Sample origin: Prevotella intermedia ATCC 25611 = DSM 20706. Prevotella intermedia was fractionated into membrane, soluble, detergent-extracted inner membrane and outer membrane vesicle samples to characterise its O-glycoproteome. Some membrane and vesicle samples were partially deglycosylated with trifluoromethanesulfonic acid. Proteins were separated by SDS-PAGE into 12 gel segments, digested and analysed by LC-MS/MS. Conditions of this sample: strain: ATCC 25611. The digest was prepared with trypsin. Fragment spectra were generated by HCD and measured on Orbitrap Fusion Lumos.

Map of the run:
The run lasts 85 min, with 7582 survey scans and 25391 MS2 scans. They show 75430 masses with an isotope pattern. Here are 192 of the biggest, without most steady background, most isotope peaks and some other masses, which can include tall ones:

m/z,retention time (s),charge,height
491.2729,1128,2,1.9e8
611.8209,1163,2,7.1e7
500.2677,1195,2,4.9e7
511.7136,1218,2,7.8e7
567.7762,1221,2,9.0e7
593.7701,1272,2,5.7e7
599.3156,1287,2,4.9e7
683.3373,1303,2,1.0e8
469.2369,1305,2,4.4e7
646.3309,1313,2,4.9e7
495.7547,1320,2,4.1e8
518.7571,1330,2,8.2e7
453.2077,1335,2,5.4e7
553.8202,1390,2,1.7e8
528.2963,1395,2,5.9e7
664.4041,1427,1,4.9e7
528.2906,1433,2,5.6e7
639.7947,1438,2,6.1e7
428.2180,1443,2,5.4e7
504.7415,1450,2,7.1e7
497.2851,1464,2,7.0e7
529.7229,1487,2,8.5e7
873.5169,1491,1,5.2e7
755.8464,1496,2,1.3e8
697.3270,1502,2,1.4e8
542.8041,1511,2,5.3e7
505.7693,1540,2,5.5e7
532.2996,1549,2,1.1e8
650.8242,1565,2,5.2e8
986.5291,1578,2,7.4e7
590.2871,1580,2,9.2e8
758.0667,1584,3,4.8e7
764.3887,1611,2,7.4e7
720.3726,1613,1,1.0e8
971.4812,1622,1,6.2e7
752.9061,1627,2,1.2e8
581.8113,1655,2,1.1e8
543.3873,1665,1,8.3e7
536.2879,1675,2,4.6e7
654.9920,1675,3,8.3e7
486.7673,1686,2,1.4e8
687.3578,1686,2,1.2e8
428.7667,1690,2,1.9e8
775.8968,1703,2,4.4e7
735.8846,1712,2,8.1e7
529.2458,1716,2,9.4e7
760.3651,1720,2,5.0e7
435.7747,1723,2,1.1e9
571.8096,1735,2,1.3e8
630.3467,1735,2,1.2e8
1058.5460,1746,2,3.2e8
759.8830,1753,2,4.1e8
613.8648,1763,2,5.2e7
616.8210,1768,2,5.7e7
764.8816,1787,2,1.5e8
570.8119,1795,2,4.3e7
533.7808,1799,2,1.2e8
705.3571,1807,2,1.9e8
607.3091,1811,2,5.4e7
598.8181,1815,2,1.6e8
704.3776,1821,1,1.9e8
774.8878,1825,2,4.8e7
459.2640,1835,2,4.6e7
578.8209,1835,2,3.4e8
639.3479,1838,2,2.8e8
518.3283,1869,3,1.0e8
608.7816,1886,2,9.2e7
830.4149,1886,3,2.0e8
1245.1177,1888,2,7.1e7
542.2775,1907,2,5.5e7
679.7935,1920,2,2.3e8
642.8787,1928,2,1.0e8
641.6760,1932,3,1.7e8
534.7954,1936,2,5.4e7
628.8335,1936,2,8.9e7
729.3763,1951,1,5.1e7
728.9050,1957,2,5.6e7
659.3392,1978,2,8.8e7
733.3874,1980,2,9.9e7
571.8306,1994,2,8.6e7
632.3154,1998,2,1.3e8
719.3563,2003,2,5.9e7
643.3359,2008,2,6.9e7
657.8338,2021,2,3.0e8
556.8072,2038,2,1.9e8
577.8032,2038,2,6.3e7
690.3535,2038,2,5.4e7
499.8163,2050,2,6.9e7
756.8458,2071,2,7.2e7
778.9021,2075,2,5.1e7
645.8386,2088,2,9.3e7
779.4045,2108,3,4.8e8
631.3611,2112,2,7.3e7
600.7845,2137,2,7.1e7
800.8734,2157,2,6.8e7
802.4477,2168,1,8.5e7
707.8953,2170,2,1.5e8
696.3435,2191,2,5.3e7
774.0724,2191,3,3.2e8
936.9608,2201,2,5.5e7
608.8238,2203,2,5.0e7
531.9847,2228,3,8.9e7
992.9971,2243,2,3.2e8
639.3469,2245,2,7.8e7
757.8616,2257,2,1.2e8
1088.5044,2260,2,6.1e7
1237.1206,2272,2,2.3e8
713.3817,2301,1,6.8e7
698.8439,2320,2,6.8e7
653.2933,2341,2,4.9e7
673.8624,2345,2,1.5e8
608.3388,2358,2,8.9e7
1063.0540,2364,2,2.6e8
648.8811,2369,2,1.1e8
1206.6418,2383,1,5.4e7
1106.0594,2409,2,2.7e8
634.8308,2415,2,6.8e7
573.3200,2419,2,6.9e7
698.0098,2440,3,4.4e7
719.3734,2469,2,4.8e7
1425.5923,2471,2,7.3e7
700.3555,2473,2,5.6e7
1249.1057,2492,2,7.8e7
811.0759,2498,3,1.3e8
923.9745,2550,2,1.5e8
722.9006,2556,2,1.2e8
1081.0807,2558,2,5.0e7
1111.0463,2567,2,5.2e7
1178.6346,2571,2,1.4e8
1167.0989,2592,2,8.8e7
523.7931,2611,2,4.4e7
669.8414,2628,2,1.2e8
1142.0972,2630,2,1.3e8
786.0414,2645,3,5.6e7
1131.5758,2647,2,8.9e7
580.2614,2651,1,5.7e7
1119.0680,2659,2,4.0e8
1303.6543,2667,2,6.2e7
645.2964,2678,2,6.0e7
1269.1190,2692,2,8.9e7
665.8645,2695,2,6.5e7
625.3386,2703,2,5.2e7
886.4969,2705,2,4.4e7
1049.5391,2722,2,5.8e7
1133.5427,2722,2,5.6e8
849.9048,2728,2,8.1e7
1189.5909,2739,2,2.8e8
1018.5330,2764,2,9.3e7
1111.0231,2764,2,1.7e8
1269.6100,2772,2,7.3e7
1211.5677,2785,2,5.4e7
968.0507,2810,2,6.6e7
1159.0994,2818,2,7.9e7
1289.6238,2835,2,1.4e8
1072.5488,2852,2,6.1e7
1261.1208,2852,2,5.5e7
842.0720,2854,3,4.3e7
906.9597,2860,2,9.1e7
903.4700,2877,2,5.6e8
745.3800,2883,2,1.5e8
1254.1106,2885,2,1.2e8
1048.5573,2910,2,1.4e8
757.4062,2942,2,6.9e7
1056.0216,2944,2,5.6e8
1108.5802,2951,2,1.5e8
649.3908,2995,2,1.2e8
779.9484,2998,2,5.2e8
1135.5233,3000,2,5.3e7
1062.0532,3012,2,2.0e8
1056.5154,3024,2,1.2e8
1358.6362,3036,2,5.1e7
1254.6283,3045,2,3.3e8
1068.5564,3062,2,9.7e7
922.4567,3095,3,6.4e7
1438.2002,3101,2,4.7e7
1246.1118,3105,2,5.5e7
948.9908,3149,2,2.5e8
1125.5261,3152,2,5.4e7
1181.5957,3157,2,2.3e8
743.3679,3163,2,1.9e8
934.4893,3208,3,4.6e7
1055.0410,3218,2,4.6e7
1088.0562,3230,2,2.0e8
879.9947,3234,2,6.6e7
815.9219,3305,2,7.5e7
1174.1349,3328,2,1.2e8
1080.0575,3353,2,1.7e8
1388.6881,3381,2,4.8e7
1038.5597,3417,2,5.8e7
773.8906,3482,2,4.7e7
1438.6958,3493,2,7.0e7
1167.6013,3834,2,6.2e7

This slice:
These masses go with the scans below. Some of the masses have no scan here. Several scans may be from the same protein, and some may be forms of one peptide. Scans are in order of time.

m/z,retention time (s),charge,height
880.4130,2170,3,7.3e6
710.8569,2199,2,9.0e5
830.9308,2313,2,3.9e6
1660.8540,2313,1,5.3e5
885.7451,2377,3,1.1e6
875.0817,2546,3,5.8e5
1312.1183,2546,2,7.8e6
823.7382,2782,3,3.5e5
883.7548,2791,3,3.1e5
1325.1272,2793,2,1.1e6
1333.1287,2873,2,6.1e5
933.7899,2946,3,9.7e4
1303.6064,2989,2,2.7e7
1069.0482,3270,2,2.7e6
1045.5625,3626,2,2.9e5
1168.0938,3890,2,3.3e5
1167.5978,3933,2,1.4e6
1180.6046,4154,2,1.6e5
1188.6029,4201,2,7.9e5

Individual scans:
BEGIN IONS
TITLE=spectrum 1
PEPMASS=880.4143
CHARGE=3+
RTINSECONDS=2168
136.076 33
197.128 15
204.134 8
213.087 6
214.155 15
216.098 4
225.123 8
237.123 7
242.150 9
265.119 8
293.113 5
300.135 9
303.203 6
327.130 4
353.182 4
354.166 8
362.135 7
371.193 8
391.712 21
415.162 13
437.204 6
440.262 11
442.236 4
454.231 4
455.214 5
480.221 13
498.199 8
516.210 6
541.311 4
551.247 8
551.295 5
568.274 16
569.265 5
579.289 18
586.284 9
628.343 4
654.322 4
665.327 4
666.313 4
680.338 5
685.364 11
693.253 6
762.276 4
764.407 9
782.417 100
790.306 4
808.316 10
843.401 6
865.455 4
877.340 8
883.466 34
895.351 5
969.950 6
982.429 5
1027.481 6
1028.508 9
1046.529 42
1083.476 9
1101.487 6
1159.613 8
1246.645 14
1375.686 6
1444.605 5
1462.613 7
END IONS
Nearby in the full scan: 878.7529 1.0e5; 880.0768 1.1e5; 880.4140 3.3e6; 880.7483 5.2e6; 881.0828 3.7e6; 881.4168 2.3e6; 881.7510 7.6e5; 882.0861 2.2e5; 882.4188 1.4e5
Proposed peptides:
* QLETNPW(ox)DTYESIYTPGSTHVGK | 75%
From: Small ribosomal subunit protein bS1 (hbp, Q8VUE2), if the peptide is right
Explained peaks:
ion	m/z
immonium Y	136.076
y2	204.134
a2	214.155
internal TN	216.098
b2-17	225.123
internal TY-28	237.123
b2	242.150
internal TY	265.119
internal YE	293.113
internal PW(ox)	300.135
y3	303.203
b3-18	353.182
b3-17	354.166
b3	371.193
y8^2	391.712
internal PW(ox)D	415.162
y4	440.262
y9^2	442.236
b4-18	454.231
b4-17	455.214
internal PGSTH	480.221
internal PW(ox)DT	516.210
y5	541.311
b5-18	568.274
internal PGSTHV	579.289
b5	586.284
y6	628.343
b6-18	665.327
b6-17	666.313
y7	685.364
y8-18	764.407
y8	782.417
internal PW(ox)DTYE	808.316
y9-18	865.455
y9	883.466
y17-18^2	969.950
b8-18	982.429
y18^2	1027.481
y10	1046.529
b9-18	1083.476
b9	1101.487
y11	1159.613
y12	1246.645
y13	1375.686
b12-18	1462.613

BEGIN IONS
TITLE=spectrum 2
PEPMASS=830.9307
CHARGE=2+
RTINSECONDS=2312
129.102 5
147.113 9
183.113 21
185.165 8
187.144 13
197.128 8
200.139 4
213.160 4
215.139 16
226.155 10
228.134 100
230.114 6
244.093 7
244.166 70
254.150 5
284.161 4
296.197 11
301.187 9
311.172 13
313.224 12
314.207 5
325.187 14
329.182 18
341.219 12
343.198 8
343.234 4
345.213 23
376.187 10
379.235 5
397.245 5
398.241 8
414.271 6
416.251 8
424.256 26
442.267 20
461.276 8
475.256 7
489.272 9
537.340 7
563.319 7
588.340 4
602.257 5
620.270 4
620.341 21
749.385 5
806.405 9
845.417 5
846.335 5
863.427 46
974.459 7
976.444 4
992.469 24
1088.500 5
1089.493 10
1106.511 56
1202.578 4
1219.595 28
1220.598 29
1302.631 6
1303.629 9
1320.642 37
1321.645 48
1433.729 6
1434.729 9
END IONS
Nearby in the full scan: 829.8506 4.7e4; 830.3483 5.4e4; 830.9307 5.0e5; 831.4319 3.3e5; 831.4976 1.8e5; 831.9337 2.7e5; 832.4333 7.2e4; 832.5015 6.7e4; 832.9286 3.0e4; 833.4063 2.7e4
Proposed peptides:
* GAVITLNEGGEGFATPK | 99%
From: Small ribosomal subunit protein bS1 (hbp, Q8VUE2)
Explained peaks:
ion	m/z
y1-18	129.102
y1	147.113
internal VI-28	185.165
internal IT-28	187.144
internal IT-18	197.128
a3	200.139
internal VI	213.160
internal IT	215.139
y2-18	226.155
b3	228.134
internal NE	244.093
y2	244.166
internal VIT-18	296.197
internal TLN-18	311.172
a4	313.224
internal VIT	314.207
internal TLN	329.182
b4	341.219
y3	345.213
y4-18	398.241
a5	414.271
y4	416.251
b5-18	424.256
b5	442.267
b6-18	537.340
y5	563.319
y6	620.341
y7	749.385
y8	806.405
y9-18	845.417
y9	863.427
y10-18	974.459
y10	992.469
y11-18	1088.500
y11-17	1089.493
y11	1106.511
y12-17	1202.578
y12	1219.595
y12 isotope	1220.598
y13-18	1302.631
y13-17	1303.629
y13	1320.642
y13 isotope	1321.645
y14	1433.729
y14 isotope	1434.729

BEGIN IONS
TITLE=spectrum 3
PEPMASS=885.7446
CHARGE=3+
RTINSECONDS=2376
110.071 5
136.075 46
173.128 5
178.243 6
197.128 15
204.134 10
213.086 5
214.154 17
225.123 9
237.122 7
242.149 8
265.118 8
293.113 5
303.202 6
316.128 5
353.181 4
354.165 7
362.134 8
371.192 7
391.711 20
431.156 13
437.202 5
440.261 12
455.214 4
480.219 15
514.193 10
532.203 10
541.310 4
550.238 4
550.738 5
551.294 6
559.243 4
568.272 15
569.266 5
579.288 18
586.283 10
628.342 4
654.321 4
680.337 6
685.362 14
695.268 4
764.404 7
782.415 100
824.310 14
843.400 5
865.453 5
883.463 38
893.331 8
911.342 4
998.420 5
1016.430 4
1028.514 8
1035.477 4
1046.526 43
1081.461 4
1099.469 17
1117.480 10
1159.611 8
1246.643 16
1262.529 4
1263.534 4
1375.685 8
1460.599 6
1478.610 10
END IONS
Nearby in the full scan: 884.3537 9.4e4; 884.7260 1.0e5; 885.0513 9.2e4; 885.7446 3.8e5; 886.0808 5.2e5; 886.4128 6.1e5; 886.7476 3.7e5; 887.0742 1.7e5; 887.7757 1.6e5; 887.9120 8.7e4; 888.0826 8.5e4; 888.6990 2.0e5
Proposed peptides:
* QLETNPW(diox)DTYESIYTPGSTHVGK | 85%
From: Small ribosomal subunit protein bS1 (hbp, Q8VUE2)
Explained peaks:
ion	m/z
immonium H	110.071
immonium Y	136.075
y2	204.134
a2	214.154
b2-17	225.123
internal TY-28	237.122
b2	242.149
internal TY	265.118
internal YE	293.113
y3	303.202
internal PW(diox)	316.128
b3-18	353.181
b3-17	354.165
b3	371.192
y8^2	391.711
internal PW(diox)D	431.156
y4	440.261
b4-17	455.214
internal PGSTH	480.219
internal PW(diox)DT	532.203
y5	541.310
b5-18	568.272
internal PGSTHV	579.288
b5	586.283
y6	628.342
y7	685.362
internal PW(diox)DTY	695.268
y8-18	764.404
y8	782.415
internal PW(diox)DTYE	824.310
y9-18	865.453
y9	883.463
b8-18	998.420
b8	1016.430
y10-18	1028.514
y18^2	1035.477
y10	1046.526
b9-18	1099.469
b9	1117.480
y11	1159.611
y12	1246.643
b10-18	1262.529
b10-18 isotope	1263.534
y13	1375.685
b12-18	1478.610

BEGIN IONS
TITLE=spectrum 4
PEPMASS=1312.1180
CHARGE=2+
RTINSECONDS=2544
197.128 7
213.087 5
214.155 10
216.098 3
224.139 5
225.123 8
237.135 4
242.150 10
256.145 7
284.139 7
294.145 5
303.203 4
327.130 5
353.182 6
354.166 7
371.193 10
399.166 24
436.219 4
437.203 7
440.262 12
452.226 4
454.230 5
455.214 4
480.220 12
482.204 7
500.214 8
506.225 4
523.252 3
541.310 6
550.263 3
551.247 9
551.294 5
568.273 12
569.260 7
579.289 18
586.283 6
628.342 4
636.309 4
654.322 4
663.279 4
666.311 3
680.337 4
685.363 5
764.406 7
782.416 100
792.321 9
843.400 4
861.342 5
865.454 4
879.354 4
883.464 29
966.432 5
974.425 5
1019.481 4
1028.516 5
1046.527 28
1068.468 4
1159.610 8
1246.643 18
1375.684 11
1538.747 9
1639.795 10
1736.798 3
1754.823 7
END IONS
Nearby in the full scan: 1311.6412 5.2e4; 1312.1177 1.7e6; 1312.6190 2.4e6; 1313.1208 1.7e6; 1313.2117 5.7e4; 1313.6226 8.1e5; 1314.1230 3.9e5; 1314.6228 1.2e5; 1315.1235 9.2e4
Compared with scan 3, the neutral mass is about 31.99 Da lighter. Shared peaks include scan 3's y6, y7, y8, y9, y10, y11, y12 and y13. Shifted by that mass, divided by the ion's charge: that scan's y18^2 to 1019.481.
Proposed peptides:
* QLETNPWDTYESIYTPGSTHVGK | 99%
From: Small ribosomal subunit protein bS1 (hbp, Q8VUE2)
Explained peaks:
ion	m/z
a2	214.155
internal TN	216.098
b2-18	224.139
b2-17	225.123
internal HV	237.135
b2	242.150
internal PW-28	256.145
internal PW	284.139
y3	303.203
b3-18	353.182
b3-17	354.166
b3	371.193
internal PWD	399.166
y4	440.262
b4-18	454.230
b4-17	455.214
internal PGSTH	480.220
internal PWDT	500.214
y5	541.310
b5-18	568.273
b5-17	569.260
internal PGSTHV	579.289
b5	586.283
y6	628.342
internal PWDTY	663.279
b6-17	666.311
y7	685.363
y8-18	764.406
y8	782.416
internal PWDTYE	792.321
y9-18	865.454
y9	883.464
b8-18	966.432
y18^2	1019.481
y10-18	1028.516
y10	1046.527
b9-17	1068.468
y11	1159.610
y12	1246.643
y13	1375.684
y14	1538.747
y15	1639.795
y16-18	1736.798
y16	1754.823

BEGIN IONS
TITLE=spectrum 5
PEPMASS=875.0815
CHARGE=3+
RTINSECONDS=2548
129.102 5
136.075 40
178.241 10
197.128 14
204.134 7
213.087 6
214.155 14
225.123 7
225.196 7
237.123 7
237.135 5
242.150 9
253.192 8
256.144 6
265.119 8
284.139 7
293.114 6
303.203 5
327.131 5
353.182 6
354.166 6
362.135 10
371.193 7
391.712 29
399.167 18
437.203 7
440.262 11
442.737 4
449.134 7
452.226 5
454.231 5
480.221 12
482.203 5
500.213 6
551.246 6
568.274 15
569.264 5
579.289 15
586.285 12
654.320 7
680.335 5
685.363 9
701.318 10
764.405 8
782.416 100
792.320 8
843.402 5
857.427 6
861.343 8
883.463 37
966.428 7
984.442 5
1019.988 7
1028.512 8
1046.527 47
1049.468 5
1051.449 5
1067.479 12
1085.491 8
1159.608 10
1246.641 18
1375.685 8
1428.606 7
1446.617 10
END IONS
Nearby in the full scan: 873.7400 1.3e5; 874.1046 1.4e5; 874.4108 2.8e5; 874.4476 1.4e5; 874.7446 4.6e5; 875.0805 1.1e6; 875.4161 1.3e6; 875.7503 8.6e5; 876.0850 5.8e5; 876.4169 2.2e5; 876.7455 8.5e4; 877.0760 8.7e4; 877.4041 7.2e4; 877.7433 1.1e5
Same neutral mass as scan 4, in a different charge state and at about the same time. The peaks in common include that scan's y4, y7, y8, y9, y10, y11, y12 and y13.
Proposed peptides:
* QLETNPWDTYESIYTPGSTHVGK | 99%
From: Small ribosomal subunit protein bS1 (hbp, Q8VUE2)
Explained peaks:
ion	m/z
y1-18	129.102
immonium Y	136.075
y2	204.134
a2	214.155
b2-17	225.123
internal TY-28	237.123
internal HV	237.135
b2	242.150
internal PW-28	256.144
internal TY	265.119
internal PW	284.139
internal YE	293.114
y3	303.203
b3-18	353.182
b3-17	354.166
b3	371.193
y8^2	391.712
internal PWD	399.167
y4	440.262
b4-18	454.231
internal PGSTH	480.221
internal PWDT	500.213
b5-18	568.274
internal PGSTHV	579.289
b5	586.285
y7	685.363
y8-18	764.405
y8	782.416
internal PWDTYE	792.320
y9	883.463
b8-18	966.428
b8	984.442
y10-18	1028.512
y10	1046.527
b9-18	1067.479
b9	1085.491
y11	1159.608
y12	1246.641
y13	1375.685
b12-18	1446.617

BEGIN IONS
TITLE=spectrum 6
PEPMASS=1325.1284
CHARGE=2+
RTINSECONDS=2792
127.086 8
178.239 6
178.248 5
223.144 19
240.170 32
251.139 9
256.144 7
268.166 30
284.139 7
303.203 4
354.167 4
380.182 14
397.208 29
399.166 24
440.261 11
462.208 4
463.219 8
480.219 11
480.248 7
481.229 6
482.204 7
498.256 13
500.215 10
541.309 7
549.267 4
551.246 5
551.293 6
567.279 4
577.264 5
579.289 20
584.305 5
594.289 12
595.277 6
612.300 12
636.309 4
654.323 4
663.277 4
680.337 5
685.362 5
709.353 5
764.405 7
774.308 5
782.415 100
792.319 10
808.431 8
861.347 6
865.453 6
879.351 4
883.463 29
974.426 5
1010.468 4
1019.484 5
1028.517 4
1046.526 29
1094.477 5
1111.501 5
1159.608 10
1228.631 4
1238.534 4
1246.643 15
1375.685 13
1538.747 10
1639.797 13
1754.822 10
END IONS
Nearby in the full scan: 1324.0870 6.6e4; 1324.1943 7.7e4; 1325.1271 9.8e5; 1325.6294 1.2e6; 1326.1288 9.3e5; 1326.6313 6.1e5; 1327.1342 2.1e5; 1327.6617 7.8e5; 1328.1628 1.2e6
Against scan 5, the neutral mass is about 26.02 Da heavier. The peaks in common include that scan's y4, y7, y8, y9, y10, y11, y12 and y13. Moved by the same mass: that scan's b2 to 268.166, b3 to 397.208, b5 to 612.300, b9 to 1111.501.
Proposed peptides:
* (+26)-QLETNPWDTYESIYTPGSTHVGK | 90%
From: Small ribosomal subunit protein bS1 (hbp, Q8VUE2)
Explained peaks:
ion	m/z
a1	127.086
a2	240.170
b2-17	251.139
internal PW-28	256.144
b2	268.166
internal PW	284.139
y3	303.203
b3-17	380.182
b3	397.208
internal PWD	399.166
y4	440.261
internal PGSTH	480.219
b4-18	480.248
b4-17	481.229
b4	498.256
internal PWDT	500.215
y5	541.309
internal PGSTHV	579.289
a5	584.305
b5-18	594.289
b5-17	595.277
b5	612.300
internal PWDTY	663.277
y7	685.362
b6	709.353
y8-18	764.405
y8	782.415
internal PWDTYE	792.319
y9-18	865.453
y9	883.463
y18^2	1019.484
y10-18	1028.517
y10	1046.526
b9-17	1094.477
b9	1111.501
y11	1159.608
y12-18	1228.631
y12	1246.643
y13	1375.685
y14	1538.747
y15	1639.797
y16	1754.822

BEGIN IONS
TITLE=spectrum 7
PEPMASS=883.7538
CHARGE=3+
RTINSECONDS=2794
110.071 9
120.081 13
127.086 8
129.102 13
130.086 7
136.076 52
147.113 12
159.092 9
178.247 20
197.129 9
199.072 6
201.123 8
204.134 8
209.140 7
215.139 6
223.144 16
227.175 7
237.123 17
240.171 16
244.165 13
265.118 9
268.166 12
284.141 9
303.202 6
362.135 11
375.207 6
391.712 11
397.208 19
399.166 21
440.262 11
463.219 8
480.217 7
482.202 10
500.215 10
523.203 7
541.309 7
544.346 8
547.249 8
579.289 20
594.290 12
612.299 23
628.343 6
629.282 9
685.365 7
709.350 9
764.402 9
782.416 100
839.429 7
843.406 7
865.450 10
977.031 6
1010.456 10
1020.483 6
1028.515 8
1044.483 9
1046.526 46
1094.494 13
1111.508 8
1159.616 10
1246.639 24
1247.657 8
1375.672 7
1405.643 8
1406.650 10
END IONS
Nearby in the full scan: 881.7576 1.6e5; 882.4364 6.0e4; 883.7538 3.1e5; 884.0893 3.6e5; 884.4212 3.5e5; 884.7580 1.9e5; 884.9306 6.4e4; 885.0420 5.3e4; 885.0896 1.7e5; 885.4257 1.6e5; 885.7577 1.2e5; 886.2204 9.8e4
The same neutral mass as scan 6, at another charge and at about the same time. Shared peaks include scan 6's y4, y5, y7, y8, y10, y11, y12 and y13.
Proposed peptides:
* (+26)-QLETNPWDTYESIYTPGSTHVGK | 90%
From: Small ribosomal subunit protein bS1 (hbp, Q8VUE2)
Explained peaks:
ion	m/z
immonium H	110.071
a1	127.086
y1-18	129.102
y1-17	130.086
immonium Y	136.076
y1	147.113
immonium W	159.092
internal SI	201.123
y2	204.134
internal TY-28	237.123
a2	240.171
internal TY	265.118
b2	268.166
internal PW	284.141
y3	303.202
y8^2	391.712
b3	397.208
internal PWD	399.166
y4	440.262
internal PGSTH	480.217
internal PWDT	500.215
y5	541.309
internal PGSTHV	579.289
b5-18	594.290
b5	612.299
y6	628.343
y7	685.365
b6	709.350
y8-18	764.402
y8	782.416
y9-18	865.450
b8	1010.456
y10-18	1028.515
y10	1046.526
b9	1111.508
y11	1159.616
y12	1246.639
y13	1375.672

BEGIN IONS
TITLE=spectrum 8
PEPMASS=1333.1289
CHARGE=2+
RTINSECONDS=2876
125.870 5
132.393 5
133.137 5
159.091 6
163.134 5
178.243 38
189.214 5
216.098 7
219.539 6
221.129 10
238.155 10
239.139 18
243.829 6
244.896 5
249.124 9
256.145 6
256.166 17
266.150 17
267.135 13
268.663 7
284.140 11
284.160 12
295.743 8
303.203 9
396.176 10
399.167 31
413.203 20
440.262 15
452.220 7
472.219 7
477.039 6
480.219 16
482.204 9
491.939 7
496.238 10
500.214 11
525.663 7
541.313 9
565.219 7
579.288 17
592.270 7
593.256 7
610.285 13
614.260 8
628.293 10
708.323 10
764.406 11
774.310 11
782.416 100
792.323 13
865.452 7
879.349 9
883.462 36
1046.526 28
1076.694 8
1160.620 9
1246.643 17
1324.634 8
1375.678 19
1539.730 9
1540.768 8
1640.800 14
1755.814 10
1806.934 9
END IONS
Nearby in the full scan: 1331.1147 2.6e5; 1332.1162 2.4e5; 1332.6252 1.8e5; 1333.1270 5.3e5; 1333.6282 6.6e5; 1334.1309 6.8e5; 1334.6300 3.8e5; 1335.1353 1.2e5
Compared with scan 5, this peptide measures about 42.02 Da heavier. Shared peaks include that scan's y3, y4, y8, y9, y10, y12 and y13. Shifted by that mass: that scan's b5 to 628.293.
Proposed peptides:
* (ac)-QLETNPWDTYESIYTPGSTHVGK | 80%
From: Small ribosomal subunit protein bS1 (hbp, Q8VUE2), if the peptide is right
Explained peaks:
ion	m/z
immonium W	159.091
internal TN	216.098
internal PW-28	256.145
a2	256.166
b2-18	266.150
b2-17	267.135
internal PW	284.140
b2	284.160
y3	303.203
b3-17	396.176
internal PWD	399.167
b3	413.203
y4	440.262
internal PGSTH	480.219
b4-18	496.238
internal PWDT	500.214
y5	541.313
internal PGSTHV	579.288
b5-18	610.285
b5	628.293
b6-17	708.323
y8-18	764.406
y8	782.416
internal PWDTYE	792.323
y9-18	865.452
y9	883.462
y10	1046.526
y12	1246.643
y13	1375.678

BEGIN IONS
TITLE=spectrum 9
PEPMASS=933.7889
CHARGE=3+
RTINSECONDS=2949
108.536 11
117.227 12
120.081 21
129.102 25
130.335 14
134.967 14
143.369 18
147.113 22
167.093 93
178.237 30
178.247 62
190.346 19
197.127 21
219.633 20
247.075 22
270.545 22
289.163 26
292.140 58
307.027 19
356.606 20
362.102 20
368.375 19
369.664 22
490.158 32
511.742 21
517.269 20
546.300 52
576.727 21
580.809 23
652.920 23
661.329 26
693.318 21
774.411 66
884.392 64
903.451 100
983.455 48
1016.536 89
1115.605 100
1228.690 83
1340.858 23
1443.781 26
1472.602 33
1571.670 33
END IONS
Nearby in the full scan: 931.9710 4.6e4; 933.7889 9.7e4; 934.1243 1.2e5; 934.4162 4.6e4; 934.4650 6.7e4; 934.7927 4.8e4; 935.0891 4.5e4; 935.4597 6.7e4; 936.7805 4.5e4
Proposed peptides:
* H(cam)PSEFTQVGADMDVIVLEIDKENR | 75%
From: Small ribosomal subunit protein bS1 (hbp, Q8VUE2), if the peptide is right
Explained peaks:
ion	m/z
immonium F	120.081
a1	167.093
internal DM	247.075
y2	289.163
b2	292.140
internal DMD	362.102
b6-18^2	369.664
b9-18^2	511.742
y4	546.300
y5	661.329
y6	774.411
b7	884.392
y7	903.451
b8	983.455
y8	1016.536
y9	1115.605
y10	1228.690
b13	1472.602
b14	1571.670

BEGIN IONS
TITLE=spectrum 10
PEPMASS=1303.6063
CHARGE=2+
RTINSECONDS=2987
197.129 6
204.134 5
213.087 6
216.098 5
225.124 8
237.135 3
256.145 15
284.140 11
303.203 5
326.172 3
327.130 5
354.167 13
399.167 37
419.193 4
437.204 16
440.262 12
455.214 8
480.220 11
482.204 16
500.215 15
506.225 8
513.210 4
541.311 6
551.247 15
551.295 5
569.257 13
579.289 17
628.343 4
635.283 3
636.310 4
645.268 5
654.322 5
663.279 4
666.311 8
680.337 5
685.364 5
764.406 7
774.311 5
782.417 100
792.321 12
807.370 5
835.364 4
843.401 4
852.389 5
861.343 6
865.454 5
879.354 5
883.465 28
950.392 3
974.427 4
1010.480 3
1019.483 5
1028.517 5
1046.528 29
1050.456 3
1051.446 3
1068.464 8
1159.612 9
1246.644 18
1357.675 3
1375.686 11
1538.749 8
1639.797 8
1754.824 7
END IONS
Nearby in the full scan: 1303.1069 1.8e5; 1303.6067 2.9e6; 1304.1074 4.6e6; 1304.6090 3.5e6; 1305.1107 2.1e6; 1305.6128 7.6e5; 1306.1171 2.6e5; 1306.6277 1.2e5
Relative to scan 4, this peptide measures about 17.02 Da lighter. Recurring here: scan 4's y10, y11, y12, y13, y14, y15, y16 and y18^2. Shifted by that mass: scan 4's b2 to 225.124, b3 to 354.167, b5 to 569.257.
Proposed peptides:
* (pyro)-QLETNPWDTYESIYTPGSTHVGK | 99%
From: Small ribosomal subunit protein bS1 (hbp, Q8VUE2)
Explained peaks:
ion	m/z
a2	197.129
y2	204.134
internal TN	216.098
b2	225.124
internal HV	237.135
internal PW-28	256.145
internal PW	284.140
y3	303.203
a3	326.172
b3	354.167
internal PWD	399.167
internal YTPG	419.193
b4-18	437.204
y4	440.262
b4	455.214
internal PGSTH	480.220
internal PWDT	500.215
internal NPWD	513.210
y5	541.311
b5-18	551.247
b5	569.257
internal PGSTHV	579.289
y6	628.343
internal PWDTY	663.279
b6	666.311
y7	685.364
y8-18	764.406
y8	782.417
internal PWDTYE	792.321
b7-17	835.364
b7	852.389
y9-18	865.454
y9	883.465
b8-17	950.392
y18-18^2	1010.480
y18^2	1019.483
y10-18	1028.517
y10	1046.528
b9-18	1050.456
b9-17	1051.446
b9	1068.464
y11	1159.612
y12	1246.644
y13-18	1357.675
y13	1375.686
y14	1538.749
y15	1639.797
y16	1754.824

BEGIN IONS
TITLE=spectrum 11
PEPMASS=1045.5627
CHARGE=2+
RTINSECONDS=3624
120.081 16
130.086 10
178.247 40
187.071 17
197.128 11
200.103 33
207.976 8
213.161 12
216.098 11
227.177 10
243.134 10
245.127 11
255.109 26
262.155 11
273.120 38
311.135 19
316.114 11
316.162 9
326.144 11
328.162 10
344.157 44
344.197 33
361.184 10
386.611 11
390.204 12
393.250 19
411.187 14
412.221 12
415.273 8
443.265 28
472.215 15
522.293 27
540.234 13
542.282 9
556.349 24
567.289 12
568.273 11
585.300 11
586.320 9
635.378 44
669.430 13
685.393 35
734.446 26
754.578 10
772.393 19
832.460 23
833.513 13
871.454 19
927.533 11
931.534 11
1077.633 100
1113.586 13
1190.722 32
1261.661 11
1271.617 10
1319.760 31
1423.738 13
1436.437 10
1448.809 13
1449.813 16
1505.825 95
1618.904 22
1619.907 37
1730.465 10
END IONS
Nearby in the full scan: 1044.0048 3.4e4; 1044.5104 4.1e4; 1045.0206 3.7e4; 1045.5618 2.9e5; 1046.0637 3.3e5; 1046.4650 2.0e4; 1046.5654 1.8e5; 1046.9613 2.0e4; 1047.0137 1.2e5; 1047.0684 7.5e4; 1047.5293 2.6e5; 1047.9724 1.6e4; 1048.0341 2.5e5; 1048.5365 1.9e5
Proposed peptides:
* GSQAQLGEELPFVVIEFVK | 99%
From: Small ribosomal subunit protein bS1 (hbp, Q8VUE2)
Explained peaks:
ion	m/z
immonium F	120.081
y1-17	130.086
internal GE	187.071
internal QA	200.103
internal VI	213.161
internal SQ	216.098
internal EL	243.134
a3	245.127
b3-18	255.109
b3	273.120
internal GEE	316.114
a4	316.162
b4-18	326.144
internal QAQ	328.162
b4	344.157
internal PFV	344.197
internal IEF	390.204
y3	393.250
internal PFVV	443.265
b5	472.215
y4	522.293
internal PFVVI	556.349
b6-18	567.289
b6-17	568.273
b6	585.300
y5	635.378
internal PFVVIE	685.393
y6	734.446
y7	833.513
y9	1077.633
y10	1190.722
y11	1319.760
y12	1448.809
y12 isotope	1449.813
y13	1505.825
y14	1618.904
y14 isotope	1619.907

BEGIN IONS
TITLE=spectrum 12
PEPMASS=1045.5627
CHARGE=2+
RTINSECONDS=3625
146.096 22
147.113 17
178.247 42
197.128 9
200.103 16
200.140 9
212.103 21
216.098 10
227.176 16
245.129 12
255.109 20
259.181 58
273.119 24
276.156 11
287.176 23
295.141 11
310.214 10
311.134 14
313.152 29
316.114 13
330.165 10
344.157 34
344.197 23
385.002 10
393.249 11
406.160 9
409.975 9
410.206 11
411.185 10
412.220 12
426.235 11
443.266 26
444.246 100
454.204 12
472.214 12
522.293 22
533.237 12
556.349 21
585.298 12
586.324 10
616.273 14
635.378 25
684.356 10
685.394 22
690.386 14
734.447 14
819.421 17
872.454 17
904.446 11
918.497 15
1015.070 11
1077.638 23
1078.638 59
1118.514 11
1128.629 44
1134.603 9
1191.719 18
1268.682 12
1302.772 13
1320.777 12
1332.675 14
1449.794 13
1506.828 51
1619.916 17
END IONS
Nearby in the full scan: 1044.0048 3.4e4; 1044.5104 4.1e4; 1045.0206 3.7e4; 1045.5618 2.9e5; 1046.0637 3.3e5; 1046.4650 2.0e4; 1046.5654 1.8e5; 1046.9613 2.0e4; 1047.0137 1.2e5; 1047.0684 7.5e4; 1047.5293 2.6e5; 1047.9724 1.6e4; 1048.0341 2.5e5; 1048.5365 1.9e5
The same precursor as scan 11 and at about the same time. The peaks in common include scan 11's b4, b5, b6, y3, y4, y5, y6 and y9.
Proposed peptides:
* GSQAQLGEELPFVVIEFVK | 99%
From: Small ribosomal subunit protein bS1 (hbp, Q8VUE2)
Explained peaks:
ion	m/z
y1	147.113
a3	245.129
b3-18	255.109
b3	273.119
b4	344.157
y3	393.249
b5-18	454.204
b5	472.214
y4	522.293
b6	585.298
y5	635.378
y6	734.447
y9	1077.638

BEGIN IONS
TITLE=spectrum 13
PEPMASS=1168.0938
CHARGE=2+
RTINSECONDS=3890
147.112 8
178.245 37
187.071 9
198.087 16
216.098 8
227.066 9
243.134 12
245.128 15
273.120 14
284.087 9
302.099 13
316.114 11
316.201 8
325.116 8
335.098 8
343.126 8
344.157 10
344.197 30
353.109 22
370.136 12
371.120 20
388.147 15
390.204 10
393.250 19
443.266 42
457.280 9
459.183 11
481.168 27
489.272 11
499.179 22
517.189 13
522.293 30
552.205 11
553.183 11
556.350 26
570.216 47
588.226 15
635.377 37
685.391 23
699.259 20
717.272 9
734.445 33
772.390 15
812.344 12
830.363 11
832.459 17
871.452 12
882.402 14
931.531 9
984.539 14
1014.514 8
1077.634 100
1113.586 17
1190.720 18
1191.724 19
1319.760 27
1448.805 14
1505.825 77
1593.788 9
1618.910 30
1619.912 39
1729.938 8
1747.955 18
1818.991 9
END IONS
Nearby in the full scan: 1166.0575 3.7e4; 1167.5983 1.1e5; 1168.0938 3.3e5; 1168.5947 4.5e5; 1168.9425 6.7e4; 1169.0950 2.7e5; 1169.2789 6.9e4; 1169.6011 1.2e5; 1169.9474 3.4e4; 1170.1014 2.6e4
Against scan 11, this peptide measures about 245.06 Da heavier. Recurring here: scan 11's y5, y6, y9, y10, y11, y12, y13 and y14. Shifted by that mass: that scan's b5 to 717.272 (b7 here).
Proposed peptides:
* EDGSQAQ(deam)LGEELPFVVIEFVK | 99%
From: Small ribosomal subunit protein bS1 (hbp, Q8VUE2)
Explained peaks:
ion	m/z
y1	147.112
internal GE	187.071
internal SQ-18	198.087
internal SQ	216.098
b2-18	227.066
internal Q(deam)L	243.134
internal PF	245.128
internal GSQ	273.120
b3-18	284.087
b3	302.099
internal GEE	316.114
internal GSQA	344.157
internal PFV	344.197
b4-18	371.120
internal DGSQ	388.147
internal IEF	390.204
y3	393.250
internal PFVV	443.266
internal LPFV	457.280
internal VIEF	489.272
b5-18	499.179
b5	517.189
y4	522.293
internal PFVVI	556.350
b6-18	570.216
b6	588.226
y5	635.377
internal PFVVIE	685.391
b7-18	699.259
b7	717.272
y6	734.445
b8-18	812.344
y9	1077.634
y10	1190.720
y10 isotope	1191.724
y11	1319.760
y12	1448.805
y13	1505.825
y14	1618.910
y14 isotope	1619.912
y15-18	1729.938
y15	1747.955
y16	1818.991

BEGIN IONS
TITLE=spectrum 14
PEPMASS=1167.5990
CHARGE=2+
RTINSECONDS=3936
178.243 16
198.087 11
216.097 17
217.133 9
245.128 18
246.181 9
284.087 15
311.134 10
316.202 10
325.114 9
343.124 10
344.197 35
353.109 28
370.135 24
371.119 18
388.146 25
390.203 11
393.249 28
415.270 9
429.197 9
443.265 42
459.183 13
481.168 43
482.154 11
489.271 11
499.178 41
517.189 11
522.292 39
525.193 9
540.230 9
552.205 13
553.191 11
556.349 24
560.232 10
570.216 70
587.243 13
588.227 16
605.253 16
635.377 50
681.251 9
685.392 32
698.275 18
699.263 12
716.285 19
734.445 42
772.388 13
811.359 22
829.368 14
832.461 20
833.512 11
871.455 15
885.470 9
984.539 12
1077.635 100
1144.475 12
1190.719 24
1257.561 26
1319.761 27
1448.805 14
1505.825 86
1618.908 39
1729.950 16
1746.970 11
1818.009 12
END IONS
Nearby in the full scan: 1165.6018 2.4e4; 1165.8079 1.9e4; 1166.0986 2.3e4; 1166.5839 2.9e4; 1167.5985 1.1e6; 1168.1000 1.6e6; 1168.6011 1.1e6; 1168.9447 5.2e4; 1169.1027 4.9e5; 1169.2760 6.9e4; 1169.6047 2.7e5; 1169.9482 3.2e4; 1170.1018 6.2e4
Compared with scan 13, this peptide measures about 0.99 Da lighter. Recurring here: that scan's y5, y6, y9, y10, y11, y12, y13 and y14. Moved by the same mass: that scan's b7 to 716.285, y15 to 1746.970, y16 to 1818.009.
Proposed peptides:
* EDGSQAQLGEELPFVVIEFVK | 99%
From: Small ribosomal subunit protein bS1 (hbp, Q8VUE2)
Explained peaks:
ion	m/z
internal SQ-18	198.087
internal SQ	216.097
internal PF-28	217.133
internal PF	245.128
y2	246.181
b3-18	284.087
internal PFV	344.197
b4-18	371.119
internal DGSQ	388.146
internal IEF	390.203
y3	393.249
internal LGEE	429.197
internal PFVV	443.265
internal VIEF	489.271
b5-18	499.178
b5	517.189
y4	522.292
internal PFVVI	556.349
a6	560.232
b6-18	570.216
b6	588.227
y5	635.377
internal PFVVIE	685.392
b7-18	698.275
b7-17	699.263
b7	716.285
y6	734.445
b8-18	811.359
b8	829.368
y7	833.512
y9	1077.635
b11	1144.475
y10	1190.719
b12	1257.561
y11	1319.761
y12	1448.805
y13	1505.825
y14	1618.908
y15-17	1729.950
y15	1746.970
y16	1818.009

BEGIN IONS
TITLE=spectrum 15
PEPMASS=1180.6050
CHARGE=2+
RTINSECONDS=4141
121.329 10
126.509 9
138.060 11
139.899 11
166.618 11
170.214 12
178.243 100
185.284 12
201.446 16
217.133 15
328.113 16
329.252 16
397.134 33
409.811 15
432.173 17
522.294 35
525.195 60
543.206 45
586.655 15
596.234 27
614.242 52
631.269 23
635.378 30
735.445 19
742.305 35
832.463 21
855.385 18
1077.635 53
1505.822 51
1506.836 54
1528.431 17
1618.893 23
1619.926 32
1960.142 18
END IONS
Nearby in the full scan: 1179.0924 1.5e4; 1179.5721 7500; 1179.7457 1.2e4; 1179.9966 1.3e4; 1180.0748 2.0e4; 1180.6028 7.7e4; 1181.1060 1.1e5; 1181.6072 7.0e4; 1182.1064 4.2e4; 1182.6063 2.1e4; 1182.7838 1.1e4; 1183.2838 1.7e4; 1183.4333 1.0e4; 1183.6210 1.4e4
Proposed peptides:
* (+26)-EDGSQAQLGEELPFVVIEFVK | 40%
From: Small ribosomal subunit protein bS1 (hbp, Q8VUE2), if the peptide is right
Explained peaks:
ion	m/z
b3	328.113
b4-18	397.134
y4	522.294
b5-18	525.195
b5	543.206
b6-18	596.234
b6	614.242
y5	635.378
b7	742.305
b8	855.385
y9	1077.635
y13	1505.822
y13 isotope	1506.836
y14	1618.893

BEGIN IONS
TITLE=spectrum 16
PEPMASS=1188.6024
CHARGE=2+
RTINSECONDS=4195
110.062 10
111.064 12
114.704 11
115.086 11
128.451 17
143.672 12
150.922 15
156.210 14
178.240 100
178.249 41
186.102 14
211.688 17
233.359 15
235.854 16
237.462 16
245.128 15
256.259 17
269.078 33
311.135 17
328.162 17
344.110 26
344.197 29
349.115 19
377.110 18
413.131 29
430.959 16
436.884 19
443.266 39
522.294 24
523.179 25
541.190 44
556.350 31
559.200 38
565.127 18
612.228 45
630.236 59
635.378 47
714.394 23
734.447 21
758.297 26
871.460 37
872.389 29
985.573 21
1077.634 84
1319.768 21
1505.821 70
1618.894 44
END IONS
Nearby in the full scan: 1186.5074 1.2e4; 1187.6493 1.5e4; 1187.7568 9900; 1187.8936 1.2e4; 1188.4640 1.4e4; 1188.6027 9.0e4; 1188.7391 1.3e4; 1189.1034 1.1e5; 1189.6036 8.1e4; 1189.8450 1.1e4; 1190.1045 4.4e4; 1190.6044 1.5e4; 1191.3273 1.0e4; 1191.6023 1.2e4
Compared with scan 14, the neutral mass is about 42.01 Da heavier. Recurring here: scan 14's y4, y5, y6, y9, y11, y13 and y14. Moved by the same mass: that scan's b5 to 559.200, b6 to 630.236, b7 to 758.297.
Proposed peptides:
* (ac)-EDGSQAQLGEELPFVVIEFVK | 90%
From: Small ribosomal subunit protein bS1 (hbp, Q8VUE2)
Explained peaks:
ion	m/z
internal PF	245.128
b2-18	269.078
internal QAQ	328.162
b3	344.110
internal PFV	344.197
b4-18	413.131
internal PFVV	443.266
y4	522.294
b5-18	541.190
internal PFVVI	556.350
b5	559.200
b6-18	612.228
b6	630.236
y5	635.378
y6	734.447
b7	758.297
y9	1077.634
y11	1319.768
y13	1505.821
y14	1618.894

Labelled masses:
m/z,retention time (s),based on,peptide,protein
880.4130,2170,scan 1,QLETNPW(ox)DTYESIYTPGSTHVGK (uncertain),"hbp, if the peptide is right"
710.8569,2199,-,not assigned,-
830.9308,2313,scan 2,GAVITLNEGGEGFATPK,hbp
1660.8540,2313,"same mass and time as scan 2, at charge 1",GAVITLNEGGEGFATPK,hbp
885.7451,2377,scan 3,QLETNPW(diox)DTYESIYTPGSTHVGK,hbp
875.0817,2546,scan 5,QLETNPWDTYESIYTPGSTHVGK,hbp
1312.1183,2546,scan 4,QLETNPWDTYESIYTPGSTHVGK,hbp
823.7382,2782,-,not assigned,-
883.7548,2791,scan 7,(+26)-QLETNPWDTYESIYTPGSTHVGK,hbp
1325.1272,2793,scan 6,(+26)-QLETNPWDTYESIYTPGSTHVGK,hbp
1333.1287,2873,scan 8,(ac)-QLETNPWDTYESIYTPGSTHVGK (uncertain),"hbp, if the peptide is right"
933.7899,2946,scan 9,H(cam)PSEFTQVGADMDVIVLEIDKENR (uncertain),"hbp, if the peptide is right"
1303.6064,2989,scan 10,(pyro)-QLETNPWDTYESIYTPGSTHVGK,hbp
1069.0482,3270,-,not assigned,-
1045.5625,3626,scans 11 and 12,GSQAQLGEELPFVVIEFVK,hbp
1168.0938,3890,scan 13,EDGSQAQ(deam)LGEELPFVVIEFVK,hbp
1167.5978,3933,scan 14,EDGSQAQLGEELPFVVIEFVK,hbp
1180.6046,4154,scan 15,(+26)-EDGSQAQLGEELPFVVIEFVK (only a guess),"hbp, if the peptide is right"
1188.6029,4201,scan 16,(ac)-EDGSQAQLGEELPFVVIEFVK,hbp

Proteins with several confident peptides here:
- Scans 2, 3, 4, 5, 6, 7, 10, 11, 12, 13, 14 and 16: 4 peptides of Small ribosomal subunit protein bS1 (hbp, Q8VUE2). These scans cover residues 456-478, 486-502 and 507-527 of its 591 residues. Scans 1, 8, 9 and 15 may belong here too.